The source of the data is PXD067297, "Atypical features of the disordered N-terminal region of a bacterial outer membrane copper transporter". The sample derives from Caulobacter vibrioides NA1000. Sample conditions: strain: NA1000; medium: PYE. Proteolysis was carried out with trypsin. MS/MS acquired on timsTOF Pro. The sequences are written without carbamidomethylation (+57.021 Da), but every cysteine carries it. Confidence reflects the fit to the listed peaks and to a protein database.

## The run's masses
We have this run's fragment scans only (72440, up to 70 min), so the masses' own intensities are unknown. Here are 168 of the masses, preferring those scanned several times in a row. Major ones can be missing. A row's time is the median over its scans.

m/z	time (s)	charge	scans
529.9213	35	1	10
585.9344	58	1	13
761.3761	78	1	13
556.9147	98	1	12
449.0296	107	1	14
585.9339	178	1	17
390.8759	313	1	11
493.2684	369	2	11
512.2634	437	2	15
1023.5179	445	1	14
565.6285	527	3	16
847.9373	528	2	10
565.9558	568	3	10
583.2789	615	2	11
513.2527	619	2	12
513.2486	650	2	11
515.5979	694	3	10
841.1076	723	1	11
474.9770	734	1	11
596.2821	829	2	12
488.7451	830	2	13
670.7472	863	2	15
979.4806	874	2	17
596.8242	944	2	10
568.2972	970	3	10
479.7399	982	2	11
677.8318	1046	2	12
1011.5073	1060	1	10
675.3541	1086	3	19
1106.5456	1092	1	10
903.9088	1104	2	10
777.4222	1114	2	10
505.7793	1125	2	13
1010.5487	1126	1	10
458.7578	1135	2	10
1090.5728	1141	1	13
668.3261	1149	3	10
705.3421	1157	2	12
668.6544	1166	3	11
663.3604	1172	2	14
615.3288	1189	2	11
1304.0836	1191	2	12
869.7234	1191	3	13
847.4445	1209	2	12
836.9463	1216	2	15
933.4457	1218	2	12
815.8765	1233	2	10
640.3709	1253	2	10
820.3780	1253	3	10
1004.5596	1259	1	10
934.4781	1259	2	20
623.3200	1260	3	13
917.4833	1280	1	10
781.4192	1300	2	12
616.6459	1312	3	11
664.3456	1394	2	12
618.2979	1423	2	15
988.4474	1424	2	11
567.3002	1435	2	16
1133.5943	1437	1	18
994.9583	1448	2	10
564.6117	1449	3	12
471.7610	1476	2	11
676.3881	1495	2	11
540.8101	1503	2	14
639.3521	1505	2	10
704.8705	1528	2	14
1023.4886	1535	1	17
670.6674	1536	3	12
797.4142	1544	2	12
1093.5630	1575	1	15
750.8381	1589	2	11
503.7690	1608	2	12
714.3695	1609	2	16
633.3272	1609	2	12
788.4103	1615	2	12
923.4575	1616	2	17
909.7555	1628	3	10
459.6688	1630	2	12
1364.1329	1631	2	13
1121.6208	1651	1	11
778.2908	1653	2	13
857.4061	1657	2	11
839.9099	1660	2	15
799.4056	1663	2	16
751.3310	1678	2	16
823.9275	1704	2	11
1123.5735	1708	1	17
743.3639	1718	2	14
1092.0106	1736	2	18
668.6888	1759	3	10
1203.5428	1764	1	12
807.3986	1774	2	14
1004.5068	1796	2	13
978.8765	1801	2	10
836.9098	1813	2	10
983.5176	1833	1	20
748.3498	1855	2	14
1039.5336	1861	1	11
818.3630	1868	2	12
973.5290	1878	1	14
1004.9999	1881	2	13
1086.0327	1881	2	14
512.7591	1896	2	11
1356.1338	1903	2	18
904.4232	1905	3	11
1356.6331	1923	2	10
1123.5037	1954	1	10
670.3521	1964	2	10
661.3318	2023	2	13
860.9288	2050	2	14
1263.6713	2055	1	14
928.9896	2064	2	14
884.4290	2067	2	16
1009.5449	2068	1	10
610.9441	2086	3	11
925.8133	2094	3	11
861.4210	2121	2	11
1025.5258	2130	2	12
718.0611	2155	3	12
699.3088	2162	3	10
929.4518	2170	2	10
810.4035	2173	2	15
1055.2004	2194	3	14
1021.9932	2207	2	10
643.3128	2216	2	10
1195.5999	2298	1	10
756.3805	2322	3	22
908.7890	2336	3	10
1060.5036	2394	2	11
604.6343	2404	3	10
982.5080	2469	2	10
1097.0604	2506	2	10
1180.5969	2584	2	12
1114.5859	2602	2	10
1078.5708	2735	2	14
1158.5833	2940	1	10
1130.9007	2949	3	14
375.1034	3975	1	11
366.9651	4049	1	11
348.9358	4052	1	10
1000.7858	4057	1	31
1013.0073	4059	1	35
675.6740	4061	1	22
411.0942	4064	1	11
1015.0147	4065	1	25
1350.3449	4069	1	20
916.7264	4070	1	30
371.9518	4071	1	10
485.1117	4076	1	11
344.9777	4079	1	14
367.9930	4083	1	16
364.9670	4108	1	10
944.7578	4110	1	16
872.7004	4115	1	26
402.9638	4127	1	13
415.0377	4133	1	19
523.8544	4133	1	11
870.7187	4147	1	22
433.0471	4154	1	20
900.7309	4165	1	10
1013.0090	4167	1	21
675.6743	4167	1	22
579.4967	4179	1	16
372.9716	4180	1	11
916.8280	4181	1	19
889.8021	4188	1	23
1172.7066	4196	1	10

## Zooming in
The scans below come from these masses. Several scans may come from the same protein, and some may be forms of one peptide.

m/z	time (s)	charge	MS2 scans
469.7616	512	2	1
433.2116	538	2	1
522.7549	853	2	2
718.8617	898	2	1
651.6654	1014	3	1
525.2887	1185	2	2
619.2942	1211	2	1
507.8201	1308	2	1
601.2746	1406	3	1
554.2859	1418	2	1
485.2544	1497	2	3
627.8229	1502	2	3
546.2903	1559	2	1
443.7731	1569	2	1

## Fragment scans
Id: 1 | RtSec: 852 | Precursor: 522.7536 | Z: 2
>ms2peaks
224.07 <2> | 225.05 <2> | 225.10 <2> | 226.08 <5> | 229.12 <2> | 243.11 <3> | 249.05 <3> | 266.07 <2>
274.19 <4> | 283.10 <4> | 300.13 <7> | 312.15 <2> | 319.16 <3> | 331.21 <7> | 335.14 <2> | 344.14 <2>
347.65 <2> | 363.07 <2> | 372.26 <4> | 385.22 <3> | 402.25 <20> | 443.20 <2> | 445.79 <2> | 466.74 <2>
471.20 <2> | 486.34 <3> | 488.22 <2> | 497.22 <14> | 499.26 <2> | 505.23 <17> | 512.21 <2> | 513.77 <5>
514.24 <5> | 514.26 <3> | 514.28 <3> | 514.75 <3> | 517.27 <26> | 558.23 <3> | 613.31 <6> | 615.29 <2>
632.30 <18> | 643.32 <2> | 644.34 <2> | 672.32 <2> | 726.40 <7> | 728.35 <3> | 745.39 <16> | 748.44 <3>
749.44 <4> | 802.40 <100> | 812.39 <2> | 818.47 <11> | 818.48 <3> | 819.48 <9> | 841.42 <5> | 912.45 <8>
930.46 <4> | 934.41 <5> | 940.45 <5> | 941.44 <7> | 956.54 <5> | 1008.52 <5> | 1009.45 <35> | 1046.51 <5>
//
Match: NQGLDDAGVR
Estimated confidence: 0.99
Protein: Lipid A 3-O-deacylase PagL (CCNA_03202, A0A0H3CBQ1)
Annotation:
802.40: y8
517.27: y5
402.25: y4
632.30: y6
745.39: y7
912.45: y9-18
300.13: b3
331.21: y3
226.08: b2-17
514.24: prec-17^2
274.19: y2
930.46: y9
283.10: b3-17
728.35: y7-17
243.11: b2
385.22: y4-17
499.26: y5-18
Further peaks fit a co-eluting peptide: SHAFDLPKK (2+), giving y3 372.26, b4 443.20, b5 558.23, y7 818.48

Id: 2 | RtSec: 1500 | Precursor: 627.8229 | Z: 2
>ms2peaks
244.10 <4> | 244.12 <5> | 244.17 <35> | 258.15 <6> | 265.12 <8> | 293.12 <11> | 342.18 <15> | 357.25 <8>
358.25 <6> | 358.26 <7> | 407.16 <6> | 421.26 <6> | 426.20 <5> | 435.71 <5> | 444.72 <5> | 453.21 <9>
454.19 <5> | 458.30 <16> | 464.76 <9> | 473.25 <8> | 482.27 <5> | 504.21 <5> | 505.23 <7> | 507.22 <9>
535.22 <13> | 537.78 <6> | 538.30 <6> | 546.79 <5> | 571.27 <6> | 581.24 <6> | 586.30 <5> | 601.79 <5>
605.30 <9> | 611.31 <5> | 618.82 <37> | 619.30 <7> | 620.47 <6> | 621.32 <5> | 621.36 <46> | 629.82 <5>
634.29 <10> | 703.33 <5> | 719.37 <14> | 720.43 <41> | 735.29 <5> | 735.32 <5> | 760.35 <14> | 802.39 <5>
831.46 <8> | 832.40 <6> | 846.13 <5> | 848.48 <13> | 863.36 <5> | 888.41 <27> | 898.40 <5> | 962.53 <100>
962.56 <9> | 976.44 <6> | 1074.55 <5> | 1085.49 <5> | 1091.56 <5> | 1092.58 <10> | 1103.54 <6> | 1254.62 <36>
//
Match: YENQVYTLPK
Estimated confidence: 0.99
Protein: Adenosylhomocysteinase (ahcY, Q9ABH0)
Annotation:
962.53: y8
621.36: y5
720.43: y6
618.82: prec-18^2
244.17: y2
458.30: y4
342.18: internal NQV
848.48: y7
535.22: b4
293.12: b2
634.29: b5
507.22: a4
357.25: y3
473.25: y8-17^2
265.12: a2
831.46: y7-17
619.30: prec-17^2
407.16: b3
537.78: y9-17^2
1074.55: y9-17
898.40: b7
1091.56: y9

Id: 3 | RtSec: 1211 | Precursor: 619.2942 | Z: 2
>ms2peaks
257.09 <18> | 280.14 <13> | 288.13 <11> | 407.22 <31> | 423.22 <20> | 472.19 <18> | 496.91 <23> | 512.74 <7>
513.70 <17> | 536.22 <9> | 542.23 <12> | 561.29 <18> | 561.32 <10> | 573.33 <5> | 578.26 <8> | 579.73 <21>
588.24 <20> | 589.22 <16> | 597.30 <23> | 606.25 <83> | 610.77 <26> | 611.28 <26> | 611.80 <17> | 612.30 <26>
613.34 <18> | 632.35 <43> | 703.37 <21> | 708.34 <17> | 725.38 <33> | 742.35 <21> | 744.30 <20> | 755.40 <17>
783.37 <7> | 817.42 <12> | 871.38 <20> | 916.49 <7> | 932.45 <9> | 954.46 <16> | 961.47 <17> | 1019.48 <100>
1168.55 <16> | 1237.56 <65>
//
Match: AFSDNAAGPKPY
Estimated confidence: 0.99
Protein: DEAD-box RNA helicase-like protein (CCNA_01546, A0A0H3C896)
Annotation:
1019.48: y10
606.25: b6
632.35: y6
407.22: y3
703.37: y7
588.24: b6-18
561.29: y5
589.22: b6-17
817.42: y8
288.13: b3-18
932.45: y9
578.26: a6

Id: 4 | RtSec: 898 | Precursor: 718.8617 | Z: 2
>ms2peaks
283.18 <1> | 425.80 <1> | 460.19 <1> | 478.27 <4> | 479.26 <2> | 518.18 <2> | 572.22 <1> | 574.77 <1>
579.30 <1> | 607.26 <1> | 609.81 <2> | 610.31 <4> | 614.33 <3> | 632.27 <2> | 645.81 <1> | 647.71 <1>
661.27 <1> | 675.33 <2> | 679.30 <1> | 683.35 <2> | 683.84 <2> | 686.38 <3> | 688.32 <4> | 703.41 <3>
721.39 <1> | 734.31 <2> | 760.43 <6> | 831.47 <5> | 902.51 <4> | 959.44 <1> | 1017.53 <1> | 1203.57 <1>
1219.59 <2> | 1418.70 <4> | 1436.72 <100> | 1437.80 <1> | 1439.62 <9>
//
Compared with scan 3, the neutral mass is about 199.13 Da heavier. Moved by the same mass: scan 3's y5 to 760.43 (y7 here), y6 to 831.47 (y8 here), y7 to 902.51 (y9 here).
Match: AFSDNAAGPKPYAK
Estimated confidence: 0.98
Protein: DEAD-box RNA helicase-like protein (CCNA_01546, A0A0H3C896)
Annotation:
1436.72: prec
760.43: y7
831.47: y8
902.51: y9
478.27: y4
703.41: y6
686.38: y6-17
1219.59: b12
609.81: y12^2
518.18: b5-17
683.35: y13^2
734.31: b8
645.81: b13^2

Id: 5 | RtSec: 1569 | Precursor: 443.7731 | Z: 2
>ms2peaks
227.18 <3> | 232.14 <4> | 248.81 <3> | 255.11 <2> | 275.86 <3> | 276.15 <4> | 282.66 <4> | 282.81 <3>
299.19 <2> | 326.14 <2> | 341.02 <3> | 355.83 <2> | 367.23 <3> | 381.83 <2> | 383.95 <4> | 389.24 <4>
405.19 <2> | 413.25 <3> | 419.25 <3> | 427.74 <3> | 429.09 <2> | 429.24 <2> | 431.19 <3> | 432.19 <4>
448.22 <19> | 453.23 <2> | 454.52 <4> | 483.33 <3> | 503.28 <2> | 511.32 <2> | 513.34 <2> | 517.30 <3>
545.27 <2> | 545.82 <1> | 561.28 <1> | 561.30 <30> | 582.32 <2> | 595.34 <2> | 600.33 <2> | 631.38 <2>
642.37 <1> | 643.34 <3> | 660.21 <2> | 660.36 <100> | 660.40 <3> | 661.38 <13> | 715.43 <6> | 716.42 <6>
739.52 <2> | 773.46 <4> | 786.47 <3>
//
Match: LIVLSEGR
Estimated confidence: 0.99
Protein: Adenosylhomocysteinase (ahcY, Q9ABH0)
Annotation:
660.36: y6
561.30: y5
448.22: y4
773.46: y7
232.14: y2
431.19: y4-17
643.34: y6-17
227.18: b2
429.24: internal VLSE
642.37: y6-18

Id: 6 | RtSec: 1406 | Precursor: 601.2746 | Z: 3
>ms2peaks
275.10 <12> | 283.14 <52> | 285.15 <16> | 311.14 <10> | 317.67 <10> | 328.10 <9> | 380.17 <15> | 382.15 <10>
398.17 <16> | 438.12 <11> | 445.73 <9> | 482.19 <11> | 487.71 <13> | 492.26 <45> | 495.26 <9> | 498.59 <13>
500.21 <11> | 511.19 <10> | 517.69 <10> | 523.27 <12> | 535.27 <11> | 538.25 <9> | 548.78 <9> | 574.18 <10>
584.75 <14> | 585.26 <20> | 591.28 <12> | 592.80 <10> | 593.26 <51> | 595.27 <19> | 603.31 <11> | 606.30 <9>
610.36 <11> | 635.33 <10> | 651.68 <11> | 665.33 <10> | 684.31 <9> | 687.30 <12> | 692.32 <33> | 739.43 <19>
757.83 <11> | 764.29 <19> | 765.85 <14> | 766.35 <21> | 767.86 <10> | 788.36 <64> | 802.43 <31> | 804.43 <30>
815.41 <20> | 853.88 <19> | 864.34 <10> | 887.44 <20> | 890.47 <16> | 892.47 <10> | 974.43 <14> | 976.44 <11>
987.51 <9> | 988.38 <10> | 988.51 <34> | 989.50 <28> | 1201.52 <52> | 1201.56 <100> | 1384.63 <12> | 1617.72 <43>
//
Match: PSSFGDDGFSNAKPYGR
Estimated confidence: 0.90
Protein: DEAD-box RNA helicase-like protein (CCNA_01546, A0A0H3C896)
Annotation:
492.26: y4
1617.72: y15
692.32: y13^2
766.35: y14^2 M+1
595.27: prec-18^3
765.85: y14^2
603.31: y5-17
892.47: y8
548.78: y10^2
606.30: y11^2

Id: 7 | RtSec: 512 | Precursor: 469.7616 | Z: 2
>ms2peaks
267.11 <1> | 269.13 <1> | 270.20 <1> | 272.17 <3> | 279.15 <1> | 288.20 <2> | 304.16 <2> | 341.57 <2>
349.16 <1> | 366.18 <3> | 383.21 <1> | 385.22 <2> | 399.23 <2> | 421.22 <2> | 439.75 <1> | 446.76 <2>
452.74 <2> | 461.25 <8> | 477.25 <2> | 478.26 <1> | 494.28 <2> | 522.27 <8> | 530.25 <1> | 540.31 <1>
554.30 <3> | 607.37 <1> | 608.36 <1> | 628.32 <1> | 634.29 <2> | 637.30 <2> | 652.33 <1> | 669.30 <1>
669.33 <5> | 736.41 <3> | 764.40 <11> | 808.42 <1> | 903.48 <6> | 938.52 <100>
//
Match: LRDHIER
Estimated confidence: 0.95
Protein: DEAD-box RNA helicase-like protein (CCNA_01546, A0A0H3C896)
Annotation:
938.52: prec
764.40: b6
461.25: prec-17^2
522.27: b4
669.33: y5
366.18: internal DHI
554.30: y4
736.41: a6
385.22: b3
304.16: y2
399.23: y3-18
270.20: b2
808.42: y6-17

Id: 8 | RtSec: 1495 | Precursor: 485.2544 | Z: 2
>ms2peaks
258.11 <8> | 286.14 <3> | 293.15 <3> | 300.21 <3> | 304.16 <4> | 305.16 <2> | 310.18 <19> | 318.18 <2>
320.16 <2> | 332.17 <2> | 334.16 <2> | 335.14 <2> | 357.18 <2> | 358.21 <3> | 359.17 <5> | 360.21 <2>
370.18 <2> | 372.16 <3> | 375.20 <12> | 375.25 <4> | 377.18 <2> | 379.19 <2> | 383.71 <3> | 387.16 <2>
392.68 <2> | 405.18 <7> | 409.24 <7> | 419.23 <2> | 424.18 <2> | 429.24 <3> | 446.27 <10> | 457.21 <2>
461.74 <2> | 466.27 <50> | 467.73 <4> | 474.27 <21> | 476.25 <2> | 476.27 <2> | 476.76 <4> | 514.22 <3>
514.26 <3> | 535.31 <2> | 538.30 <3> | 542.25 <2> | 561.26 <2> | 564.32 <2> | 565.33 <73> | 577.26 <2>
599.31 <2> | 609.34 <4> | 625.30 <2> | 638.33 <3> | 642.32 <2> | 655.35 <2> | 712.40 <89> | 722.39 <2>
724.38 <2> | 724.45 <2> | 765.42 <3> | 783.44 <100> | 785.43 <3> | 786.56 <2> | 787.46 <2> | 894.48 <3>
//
Match: GEAFVGVYK
Estimated confidence: 0.99
Protein: Lipid A 3-O-deacylase PagL (CCNA_03202, A0A0H3CBQ1)
Annotation:
783.44: y7
712.40: y6
565.33: y5
466.27: y4
310.18: y2
375.20: internal AFVG
258.11: b3
405.18: b4
409.24: y3
894.48: y8-18
383.71: y7-17^2
293.15: y2-17
561.26: b6
320.16: internal GVY
318.18: internal AFV
387.16: b4-18
476.25: prec-18^2
642.32: b7-18
419.23: internal VGVY
377.18: a4

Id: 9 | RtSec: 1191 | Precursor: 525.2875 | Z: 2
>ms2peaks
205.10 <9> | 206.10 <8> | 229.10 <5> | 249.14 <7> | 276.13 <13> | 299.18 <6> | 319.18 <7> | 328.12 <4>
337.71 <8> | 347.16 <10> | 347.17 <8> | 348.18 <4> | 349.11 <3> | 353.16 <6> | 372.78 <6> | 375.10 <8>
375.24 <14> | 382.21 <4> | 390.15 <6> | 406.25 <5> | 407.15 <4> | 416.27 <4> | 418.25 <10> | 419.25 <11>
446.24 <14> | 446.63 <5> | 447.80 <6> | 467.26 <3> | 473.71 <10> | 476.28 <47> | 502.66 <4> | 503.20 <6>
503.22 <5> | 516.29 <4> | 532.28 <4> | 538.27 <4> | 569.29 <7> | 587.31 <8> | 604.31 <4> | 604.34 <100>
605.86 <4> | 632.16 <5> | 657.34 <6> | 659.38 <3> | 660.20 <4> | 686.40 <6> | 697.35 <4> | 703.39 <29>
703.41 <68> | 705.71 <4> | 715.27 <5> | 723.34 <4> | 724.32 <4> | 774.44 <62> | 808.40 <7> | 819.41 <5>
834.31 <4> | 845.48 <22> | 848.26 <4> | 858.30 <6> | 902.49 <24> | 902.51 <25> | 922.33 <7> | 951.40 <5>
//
Match: FGAAVQTTVR
Estimated confidence: 0.99
Protein: DEAD-box RNA helicase-like protein (CCNA_01546, A0A0H3C896)
Annotation:
604.34: y5
703.41: y6
774.44: y7
476.28: y4
902.51: y9
845.48: y8
375.24: y3
446.24: b5
276.13: b3
205.10: b2
587.31: y5-17
347.17: b4
319.18: a4
657.34: b7-18
516.29: prec-18^2

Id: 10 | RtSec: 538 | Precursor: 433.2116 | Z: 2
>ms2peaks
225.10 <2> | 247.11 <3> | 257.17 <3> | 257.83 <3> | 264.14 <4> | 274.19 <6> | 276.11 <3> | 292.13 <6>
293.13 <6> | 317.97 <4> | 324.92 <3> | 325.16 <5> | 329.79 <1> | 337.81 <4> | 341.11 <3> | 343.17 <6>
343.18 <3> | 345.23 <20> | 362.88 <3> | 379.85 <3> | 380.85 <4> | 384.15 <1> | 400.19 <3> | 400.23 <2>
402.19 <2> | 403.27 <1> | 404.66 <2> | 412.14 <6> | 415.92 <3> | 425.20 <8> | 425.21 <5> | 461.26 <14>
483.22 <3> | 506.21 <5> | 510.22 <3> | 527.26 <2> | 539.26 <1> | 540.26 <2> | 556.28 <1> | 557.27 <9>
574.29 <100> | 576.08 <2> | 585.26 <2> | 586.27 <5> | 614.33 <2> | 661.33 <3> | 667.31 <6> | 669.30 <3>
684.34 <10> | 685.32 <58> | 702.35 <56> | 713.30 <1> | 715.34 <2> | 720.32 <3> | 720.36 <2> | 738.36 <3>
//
Match: YQNDAVR
Estimated confidence: 0.95
Protein: DEAD-box RNA helicase-like protein (CCNA_01546, A0A0H3C896)
Annotation:
574.29: y5
685.32: y6-17
702.35: y6
345.23: y3
684.34: y6-18
557.27: y5-17
292.13: b2
274.19: y2
556.28: y5-18

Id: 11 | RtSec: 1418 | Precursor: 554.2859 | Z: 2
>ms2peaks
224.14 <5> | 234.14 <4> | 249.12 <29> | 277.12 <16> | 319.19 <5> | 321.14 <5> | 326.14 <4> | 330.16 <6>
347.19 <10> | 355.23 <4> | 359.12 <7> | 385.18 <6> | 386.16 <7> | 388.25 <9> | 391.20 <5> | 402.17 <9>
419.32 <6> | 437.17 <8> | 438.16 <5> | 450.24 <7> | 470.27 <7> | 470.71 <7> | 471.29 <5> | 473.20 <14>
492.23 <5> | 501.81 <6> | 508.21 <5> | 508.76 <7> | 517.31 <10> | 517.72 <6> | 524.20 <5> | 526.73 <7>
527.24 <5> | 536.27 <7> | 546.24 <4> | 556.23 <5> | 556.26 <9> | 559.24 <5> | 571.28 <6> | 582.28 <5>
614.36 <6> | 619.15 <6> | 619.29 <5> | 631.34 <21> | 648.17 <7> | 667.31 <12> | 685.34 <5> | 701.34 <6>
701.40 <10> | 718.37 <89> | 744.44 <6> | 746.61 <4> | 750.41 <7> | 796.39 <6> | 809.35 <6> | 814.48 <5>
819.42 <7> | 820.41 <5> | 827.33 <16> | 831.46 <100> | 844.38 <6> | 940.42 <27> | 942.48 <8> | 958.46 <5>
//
Match: FEISNEAAVK
Estimated confidence: 0.90
Protein: DEAD-box RNA helicase-like protein (CCNA_01546, A0A0H3C896)
Annotation:
831.46: y8
718.37: y7
249.12: a2
631.34: y6
388.25: y4
942.48: y9-18
386.16: internal NEAA
701.34: y7-17
844.38: b8-18
330.16: internal EIS

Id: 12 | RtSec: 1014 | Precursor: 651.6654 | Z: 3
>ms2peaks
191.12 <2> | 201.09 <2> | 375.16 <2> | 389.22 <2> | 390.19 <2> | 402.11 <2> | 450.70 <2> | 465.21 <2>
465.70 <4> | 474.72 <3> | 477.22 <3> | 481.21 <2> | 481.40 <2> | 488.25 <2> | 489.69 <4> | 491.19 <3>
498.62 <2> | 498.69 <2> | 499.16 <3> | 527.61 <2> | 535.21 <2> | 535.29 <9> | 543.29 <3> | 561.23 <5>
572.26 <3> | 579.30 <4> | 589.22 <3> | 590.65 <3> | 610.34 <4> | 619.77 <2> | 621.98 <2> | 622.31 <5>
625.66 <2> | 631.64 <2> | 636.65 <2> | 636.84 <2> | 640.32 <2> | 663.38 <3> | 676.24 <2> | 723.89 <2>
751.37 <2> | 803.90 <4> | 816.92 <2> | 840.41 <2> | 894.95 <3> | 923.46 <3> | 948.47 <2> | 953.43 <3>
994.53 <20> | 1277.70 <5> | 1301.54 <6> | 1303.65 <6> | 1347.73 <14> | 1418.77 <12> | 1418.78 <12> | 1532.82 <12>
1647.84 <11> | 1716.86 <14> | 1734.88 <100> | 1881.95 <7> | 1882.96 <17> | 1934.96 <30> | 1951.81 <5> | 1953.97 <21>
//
Relative to scan 4, the neutral mass is about 516.27 Da heavier. Moved by the same mass: that scan's y4 to 994.53 (y9 here), y8 to 1347.73 (y13 here), y9 to 1418.78 (y14 here).
Match: AFSDNAAGPKPYAKPYAGK
Estimated confidence: 0.99
Protein: DEAD-box RNA helicase-like protein (CCNA_01546, A0A0H3C896)
Annotation:
1734.88: y17
994.53: y9
1347.73: y13
1716.86: y17-18
1532.82: y15
1418.78: y14
1647.84: y16
535.29: y5
1881.95: y18
610.34: y11^2
894.95: b18-18^2
663.38: y6
589.22: b6-17
191.12: a2
535.21: b5
389.22: internal KPY

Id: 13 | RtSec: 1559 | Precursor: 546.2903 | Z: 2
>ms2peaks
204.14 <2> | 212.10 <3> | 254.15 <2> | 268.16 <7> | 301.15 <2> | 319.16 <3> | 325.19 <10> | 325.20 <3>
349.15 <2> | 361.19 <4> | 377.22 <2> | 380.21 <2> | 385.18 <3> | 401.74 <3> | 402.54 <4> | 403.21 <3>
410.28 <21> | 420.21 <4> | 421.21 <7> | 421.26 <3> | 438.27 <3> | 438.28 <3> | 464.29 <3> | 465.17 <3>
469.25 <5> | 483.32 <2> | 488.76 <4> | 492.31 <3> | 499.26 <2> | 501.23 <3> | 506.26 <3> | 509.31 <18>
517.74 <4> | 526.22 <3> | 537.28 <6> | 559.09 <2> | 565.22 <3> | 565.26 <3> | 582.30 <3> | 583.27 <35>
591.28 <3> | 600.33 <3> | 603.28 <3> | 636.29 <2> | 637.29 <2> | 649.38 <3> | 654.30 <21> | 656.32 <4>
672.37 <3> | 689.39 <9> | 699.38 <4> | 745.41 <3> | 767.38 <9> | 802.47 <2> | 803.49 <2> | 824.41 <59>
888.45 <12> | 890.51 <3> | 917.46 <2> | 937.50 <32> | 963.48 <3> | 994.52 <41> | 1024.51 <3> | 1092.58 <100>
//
Match: PGIGLAYTDGK
Estimated confidence: 0.99
Protein: Lipid A 3-O-deacylase PagL (CCNA_03202, A0A0H3CBQ1)
Annotation:
824.41: y8
994.52: y10
583.27: y5
937.50: y9
654.30: y6
410.28: a5
509.31: b6
888.45: b9
325.19: b4
767.38: y7
268.16: b3
537.28: prec-18^2
469.25: y9^2
420.21: y4
488.76: y10-18^2
319.16: y3
565.26: y5-18
438.27: b5
672.37: b7
636.29: y6-18
204.14: y2
301.15: y3-18
637.29: y6-17

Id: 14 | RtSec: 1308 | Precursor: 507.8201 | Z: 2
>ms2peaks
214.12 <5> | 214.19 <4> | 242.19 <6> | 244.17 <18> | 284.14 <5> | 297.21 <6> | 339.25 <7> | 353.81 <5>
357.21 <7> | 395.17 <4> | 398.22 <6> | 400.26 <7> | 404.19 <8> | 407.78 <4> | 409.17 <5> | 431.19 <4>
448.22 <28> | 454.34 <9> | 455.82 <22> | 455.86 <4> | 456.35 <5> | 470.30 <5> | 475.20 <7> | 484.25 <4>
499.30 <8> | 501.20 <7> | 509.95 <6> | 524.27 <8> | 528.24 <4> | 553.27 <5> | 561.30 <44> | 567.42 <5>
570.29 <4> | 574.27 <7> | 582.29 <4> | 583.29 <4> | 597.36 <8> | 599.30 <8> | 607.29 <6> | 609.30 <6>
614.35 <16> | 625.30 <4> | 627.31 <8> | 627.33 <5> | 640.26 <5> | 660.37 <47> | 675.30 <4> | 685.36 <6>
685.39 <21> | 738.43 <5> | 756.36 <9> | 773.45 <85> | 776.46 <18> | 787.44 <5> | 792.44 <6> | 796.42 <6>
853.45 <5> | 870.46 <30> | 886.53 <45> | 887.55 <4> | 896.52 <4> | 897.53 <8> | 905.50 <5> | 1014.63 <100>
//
Compared with scan 5, this peptide measures about 128.09 Da heavier. Shared peaks include scan 5's y4, y5, y6 and y7.
Match: KLIVLSEGR
Estimated confidence: 0.99
Protein: Adenosylhomocysteinase (ahcY, Q9ABH0)
Annotation:
1014.63: prec
773.45: y7
660.37: y6
886.53: y8
561.30: y5
448.22: y4
454.34: b4
499.30: prec-17^2
242.19: b2
567.42: b5
431.19: y4-17
214.19: a2

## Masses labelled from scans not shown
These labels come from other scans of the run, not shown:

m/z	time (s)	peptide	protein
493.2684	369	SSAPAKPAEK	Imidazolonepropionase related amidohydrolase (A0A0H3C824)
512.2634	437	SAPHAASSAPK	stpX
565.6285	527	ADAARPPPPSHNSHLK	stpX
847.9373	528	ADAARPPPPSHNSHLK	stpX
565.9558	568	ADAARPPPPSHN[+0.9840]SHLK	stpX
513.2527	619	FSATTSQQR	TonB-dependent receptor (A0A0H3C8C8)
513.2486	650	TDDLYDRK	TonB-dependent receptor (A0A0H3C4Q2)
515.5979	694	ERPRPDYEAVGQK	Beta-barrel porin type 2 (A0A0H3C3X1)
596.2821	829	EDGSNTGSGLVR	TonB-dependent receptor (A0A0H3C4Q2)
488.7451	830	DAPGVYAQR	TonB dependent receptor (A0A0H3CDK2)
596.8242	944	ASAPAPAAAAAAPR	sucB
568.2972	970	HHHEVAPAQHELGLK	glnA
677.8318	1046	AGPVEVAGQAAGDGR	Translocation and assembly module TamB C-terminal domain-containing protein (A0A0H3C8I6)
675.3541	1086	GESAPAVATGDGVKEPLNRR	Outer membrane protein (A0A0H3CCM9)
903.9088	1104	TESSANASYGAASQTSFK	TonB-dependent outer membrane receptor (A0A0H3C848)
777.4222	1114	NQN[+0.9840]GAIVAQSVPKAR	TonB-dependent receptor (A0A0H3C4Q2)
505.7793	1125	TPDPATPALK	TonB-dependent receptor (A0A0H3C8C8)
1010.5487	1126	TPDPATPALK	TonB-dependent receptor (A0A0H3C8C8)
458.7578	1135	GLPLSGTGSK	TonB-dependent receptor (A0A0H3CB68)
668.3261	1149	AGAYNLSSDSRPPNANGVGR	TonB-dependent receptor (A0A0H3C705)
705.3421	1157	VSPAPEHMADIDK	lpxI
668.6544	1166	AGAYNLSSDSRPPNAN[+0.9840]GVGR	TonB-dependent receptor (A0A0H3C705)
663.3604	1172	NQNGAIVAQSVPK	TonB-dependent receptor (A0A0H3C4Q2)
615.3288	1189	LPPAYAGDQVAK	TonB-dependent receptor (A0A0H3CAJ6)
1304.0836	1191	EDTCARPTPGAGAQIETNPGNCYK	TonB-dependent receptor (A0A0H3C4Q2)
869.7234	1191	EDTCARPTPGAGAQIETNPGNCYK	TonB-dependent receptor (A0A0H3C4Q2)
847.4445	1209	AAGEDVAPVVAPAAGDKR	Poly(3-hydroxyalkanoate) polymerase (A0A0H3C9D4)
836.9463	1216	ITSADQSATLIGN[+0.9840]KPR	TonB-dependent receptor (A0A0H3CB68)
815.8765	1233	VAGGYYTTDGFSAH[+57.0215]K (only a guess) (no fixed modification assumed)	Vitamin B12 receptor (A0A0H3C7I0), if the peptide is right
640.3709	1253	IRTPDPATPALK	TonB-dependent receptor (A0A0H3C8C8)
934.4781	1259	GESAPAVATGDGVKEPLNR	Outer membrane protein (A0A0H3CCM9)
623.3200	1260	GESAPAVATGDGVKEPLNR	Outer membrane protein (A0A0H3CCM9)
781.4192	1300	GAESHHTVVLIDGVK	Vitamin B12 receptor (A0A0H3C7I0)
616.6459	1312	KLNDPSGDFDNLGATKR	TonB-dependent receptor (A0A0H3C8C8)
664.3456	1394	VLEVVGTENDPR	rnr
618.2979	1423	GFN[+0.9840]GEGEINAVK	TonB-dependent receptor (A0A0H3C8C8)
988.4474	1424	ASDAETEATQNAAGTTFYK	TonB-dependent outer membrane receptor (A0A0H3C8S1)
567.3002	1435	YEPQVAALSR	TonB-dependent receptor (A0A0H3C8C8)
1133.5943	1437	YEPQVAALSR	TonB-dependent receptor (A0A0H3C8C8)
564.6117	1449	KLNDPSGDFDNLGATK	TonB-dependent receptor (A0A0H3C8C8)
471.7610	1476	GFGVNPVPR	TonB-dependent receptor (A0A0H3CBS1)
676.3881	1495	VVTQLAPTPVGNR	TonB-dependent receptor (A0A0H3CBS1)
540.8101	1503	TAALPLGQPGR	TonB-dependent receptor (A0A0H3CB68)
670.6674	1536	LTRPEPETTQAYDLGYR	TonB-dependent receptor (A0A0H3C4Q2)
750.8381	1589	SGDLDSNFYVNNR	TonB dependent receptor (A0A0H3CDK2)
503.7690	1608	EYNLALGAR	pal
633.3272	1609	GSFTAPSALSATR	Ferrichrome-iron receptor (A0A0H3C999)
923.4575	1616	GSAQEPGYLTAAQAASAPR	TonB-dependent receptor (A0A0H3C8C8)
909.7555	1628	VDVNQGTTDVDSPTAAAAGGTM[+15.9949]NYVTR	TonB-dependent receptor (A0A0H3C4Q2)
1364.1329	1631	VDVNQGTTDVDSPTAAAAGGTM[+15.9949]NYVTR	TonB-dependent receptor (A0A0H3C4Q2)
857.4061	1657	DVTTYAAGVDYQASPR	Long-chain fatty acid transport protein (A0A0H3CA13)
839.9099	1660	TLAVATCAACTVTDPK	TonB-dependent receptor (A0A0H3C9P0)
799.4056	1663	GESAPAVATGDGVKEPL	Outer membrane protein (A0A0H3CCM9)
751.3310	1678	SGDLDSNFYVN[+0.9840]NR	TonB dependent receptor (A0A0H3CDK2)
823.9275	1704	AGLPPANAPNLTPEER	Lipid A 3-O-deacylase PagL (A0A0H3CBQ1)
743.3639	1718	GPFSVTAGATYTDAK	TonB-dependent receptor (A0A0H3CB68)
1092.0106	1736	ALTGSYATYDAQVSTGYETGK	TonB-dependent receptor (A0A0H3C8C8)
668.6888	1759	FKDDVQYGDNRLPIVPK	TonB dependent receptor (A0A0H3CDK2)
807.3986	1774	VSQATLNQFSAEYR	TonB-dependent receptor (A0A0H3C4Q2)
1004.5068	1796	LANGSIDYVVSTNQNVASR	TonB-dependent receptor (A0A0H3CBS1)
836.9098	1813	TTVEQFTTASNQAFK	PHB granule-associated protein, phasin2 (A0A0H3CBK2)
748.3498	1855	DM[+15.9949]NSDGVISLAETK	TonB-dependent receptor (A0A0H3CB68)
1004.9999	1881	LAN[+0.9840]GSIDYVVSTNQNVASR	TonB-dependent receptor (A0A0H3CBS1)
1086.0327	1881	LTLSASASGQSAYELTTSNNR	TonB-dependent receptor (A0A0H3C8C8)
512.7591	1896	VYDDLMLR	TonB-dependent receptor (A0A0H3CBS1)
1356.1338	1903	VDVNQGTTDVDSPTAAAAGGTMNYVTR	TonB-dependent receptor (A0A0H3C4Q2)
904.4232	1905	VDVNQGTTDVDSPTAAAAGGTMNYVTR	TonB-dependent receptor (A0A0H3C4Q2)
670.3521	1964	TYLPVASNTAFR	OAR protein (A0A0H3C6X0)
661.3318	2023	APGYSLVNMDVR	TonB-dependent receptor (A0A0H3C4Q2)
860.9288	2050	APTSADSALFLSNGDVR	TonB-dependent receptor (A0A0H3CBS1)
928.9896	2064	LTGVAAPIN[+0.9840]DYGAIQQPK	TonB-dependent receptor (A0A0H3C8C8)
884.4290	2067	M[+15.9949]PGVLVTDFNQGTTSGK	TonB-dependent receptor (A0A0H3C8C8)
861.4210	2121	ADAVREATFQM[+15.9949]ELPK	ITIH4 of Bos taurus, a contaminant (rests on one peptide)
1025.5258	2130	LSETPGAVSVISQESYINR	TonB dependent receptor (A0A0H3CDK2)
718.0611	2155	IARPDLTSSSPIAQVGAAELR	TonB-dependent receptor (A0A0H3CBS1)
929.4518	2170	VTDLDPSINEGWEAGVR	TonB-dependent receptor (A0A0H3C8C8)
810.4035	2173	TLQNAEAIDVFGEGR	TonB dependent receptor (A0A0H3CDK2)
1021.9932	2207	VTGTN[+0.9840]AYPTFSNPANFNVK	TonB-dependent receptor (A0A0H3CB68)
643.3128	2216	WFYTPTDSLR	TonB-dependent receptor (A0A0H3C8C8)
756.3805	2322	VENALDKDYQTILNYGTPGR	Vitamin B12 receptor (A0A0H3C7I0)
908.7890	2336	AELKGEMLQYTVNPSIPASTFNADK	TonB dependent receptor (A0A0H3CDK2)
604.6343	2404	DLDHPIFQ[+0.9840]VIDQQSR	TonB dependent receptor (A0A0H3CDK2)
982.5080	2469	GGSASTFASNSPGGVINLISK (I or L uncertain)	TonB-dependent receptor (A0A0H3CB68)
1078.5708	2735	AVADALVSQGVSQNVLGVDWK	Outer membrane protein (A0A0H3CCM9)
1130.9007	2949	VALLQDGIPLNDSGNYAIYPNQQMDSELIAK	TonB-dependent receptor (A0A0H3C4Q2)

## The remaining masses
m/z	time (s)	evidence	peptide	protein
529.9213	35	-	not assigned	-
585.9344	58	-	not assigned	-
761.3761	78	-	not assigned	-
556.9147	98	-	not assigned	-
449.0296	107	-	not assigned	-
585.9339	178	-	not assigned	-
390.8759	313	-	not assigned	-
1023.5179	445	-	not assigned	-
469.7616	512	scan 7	LRDHIER	DEAD-box RNA helicase-like protein (A0A0H3C896)
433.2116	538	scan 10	YQNDAVR	DEAD-box RNA helicase-like protein (A0A0H3C896)
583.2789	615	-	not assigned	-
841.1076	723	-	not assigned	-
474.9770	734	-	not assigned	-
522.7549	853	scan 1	NQGLDDAGVR	Lipid A 3-O-deacylase PagL (A0A0H3CBQ1)
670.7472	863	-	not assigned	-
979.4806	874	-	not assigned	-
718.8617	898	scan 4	AFSDNAAGPKPYAK	DEAD-box RNA helicase-like protein (A0A0H3C896)
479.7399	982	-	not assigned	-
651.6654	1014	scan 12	AFSDNAAGPKPYAKPYAGK	DEAD-box RNA helicase-like protein (A0A0H3C896)
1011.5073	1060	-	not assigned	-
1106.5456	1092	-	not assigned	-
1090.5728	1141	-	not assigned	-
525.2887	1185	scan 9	FGAAVQTTVR	DEAD-box RNA helicase-like protein (A0A0H3C896)
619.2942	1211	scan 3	AFSDNAAGPKPY	DEAD-box RNA helicase-like protein (A0A0H3C896)
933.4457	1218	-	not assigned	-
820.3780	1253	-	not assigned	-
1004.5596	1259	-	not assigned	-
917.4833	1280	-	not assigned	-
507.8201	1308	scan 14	KLIVLSEGR	ahcY
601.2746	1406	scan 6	PSSFGDDGFSNAKPYGR	DEAD-box RNA helicase-like protein (A0A0H3C896)
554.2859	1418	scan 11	FEISNEAAVK	DEAD-box RNA helicase-like protein (A0A0H3C896)
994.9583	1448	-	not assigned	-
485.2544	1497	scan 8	GEAFVGVYK	Lipid A 3-O-deacylase PagL (A0A0H3CBQ1)
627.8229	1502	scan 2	YENQVYTLPK	ahcY
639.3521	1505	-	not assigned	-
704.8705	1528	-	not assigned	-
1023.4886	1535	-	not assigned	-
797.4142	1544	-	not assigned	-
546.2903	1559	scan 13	PGIGLAYTDGK	Lipid A 3-O-deacylase PagL (A0A0H3CBQ1)
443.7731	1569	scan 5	LIVLSEGR	ahcY
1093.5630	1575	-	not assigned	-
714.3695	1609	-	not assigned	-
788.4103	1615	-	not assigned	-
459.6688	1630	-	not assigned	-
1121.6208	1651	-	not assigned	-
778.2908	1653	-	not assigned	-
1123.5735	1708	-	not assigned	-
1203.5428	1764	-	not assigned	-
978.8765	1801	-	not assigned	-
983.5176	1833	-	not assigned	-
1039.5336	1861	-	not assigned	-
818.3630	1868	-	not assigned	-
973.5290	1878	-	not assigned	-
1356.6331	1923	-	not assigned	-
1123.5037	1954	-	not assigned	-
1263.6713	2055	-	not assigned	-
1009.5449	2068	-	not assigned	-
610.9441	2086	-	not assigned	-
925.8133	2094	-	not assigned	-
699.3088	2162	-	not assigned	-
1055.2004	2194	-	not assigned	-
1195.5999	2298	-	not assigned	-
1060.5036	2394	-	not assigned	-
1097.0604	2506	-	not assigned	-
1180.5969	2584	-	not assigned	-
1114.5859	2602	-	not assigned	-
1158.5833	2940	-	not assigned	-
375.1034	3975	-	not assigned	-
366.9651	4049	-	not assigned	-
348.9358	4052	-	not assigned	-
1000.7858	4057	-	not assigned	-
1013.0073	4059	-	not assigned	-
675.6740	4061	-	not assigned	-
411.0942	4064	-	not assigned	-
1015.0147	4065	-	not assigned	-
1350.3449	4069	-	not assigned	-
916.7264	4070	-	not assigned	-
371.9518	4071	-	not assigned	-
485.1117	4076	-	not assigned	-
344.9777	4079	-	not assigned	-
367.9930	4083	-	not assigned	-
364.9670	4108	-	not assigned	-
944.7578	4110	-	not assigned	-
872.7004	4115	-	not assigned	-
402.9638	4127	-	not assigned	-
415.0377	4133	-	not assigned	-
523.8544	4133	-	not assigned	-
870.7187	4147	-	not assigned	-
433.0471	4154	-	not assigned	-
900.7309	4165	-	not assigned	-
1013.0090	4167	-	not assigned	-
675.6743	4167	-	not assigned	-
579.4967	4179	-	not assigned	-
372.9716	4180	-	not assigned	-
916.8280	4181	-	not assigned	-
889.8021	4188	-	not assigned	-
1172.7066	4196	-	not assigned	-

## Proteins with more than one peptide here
- Scans 1, 8 and 13: 3 peptides of Lipid A 3-O-deacylase PagL (CCNA_03202, A0A0H3CBQ1). These scans cover residues 29-37, 115-125 and 194-203 of its 208 residues.
- Scans 2, 5 and 14: 3 peptides of Adenosylhomocysteinase (ahcY, Q9ABH0). These scans cover residues 366-374 and 410-419 of its 463 residues.
- Scans 3, 4, 6, 7, 9, 10, 11 and 12: 8 peptides of DEAD-box RNA helicase-like protein (CCNA_01546, A0A0H3C896). These scans cover residues 134-140, 199-205, 516-535, 601-617 and 686-704 of its 741 residues.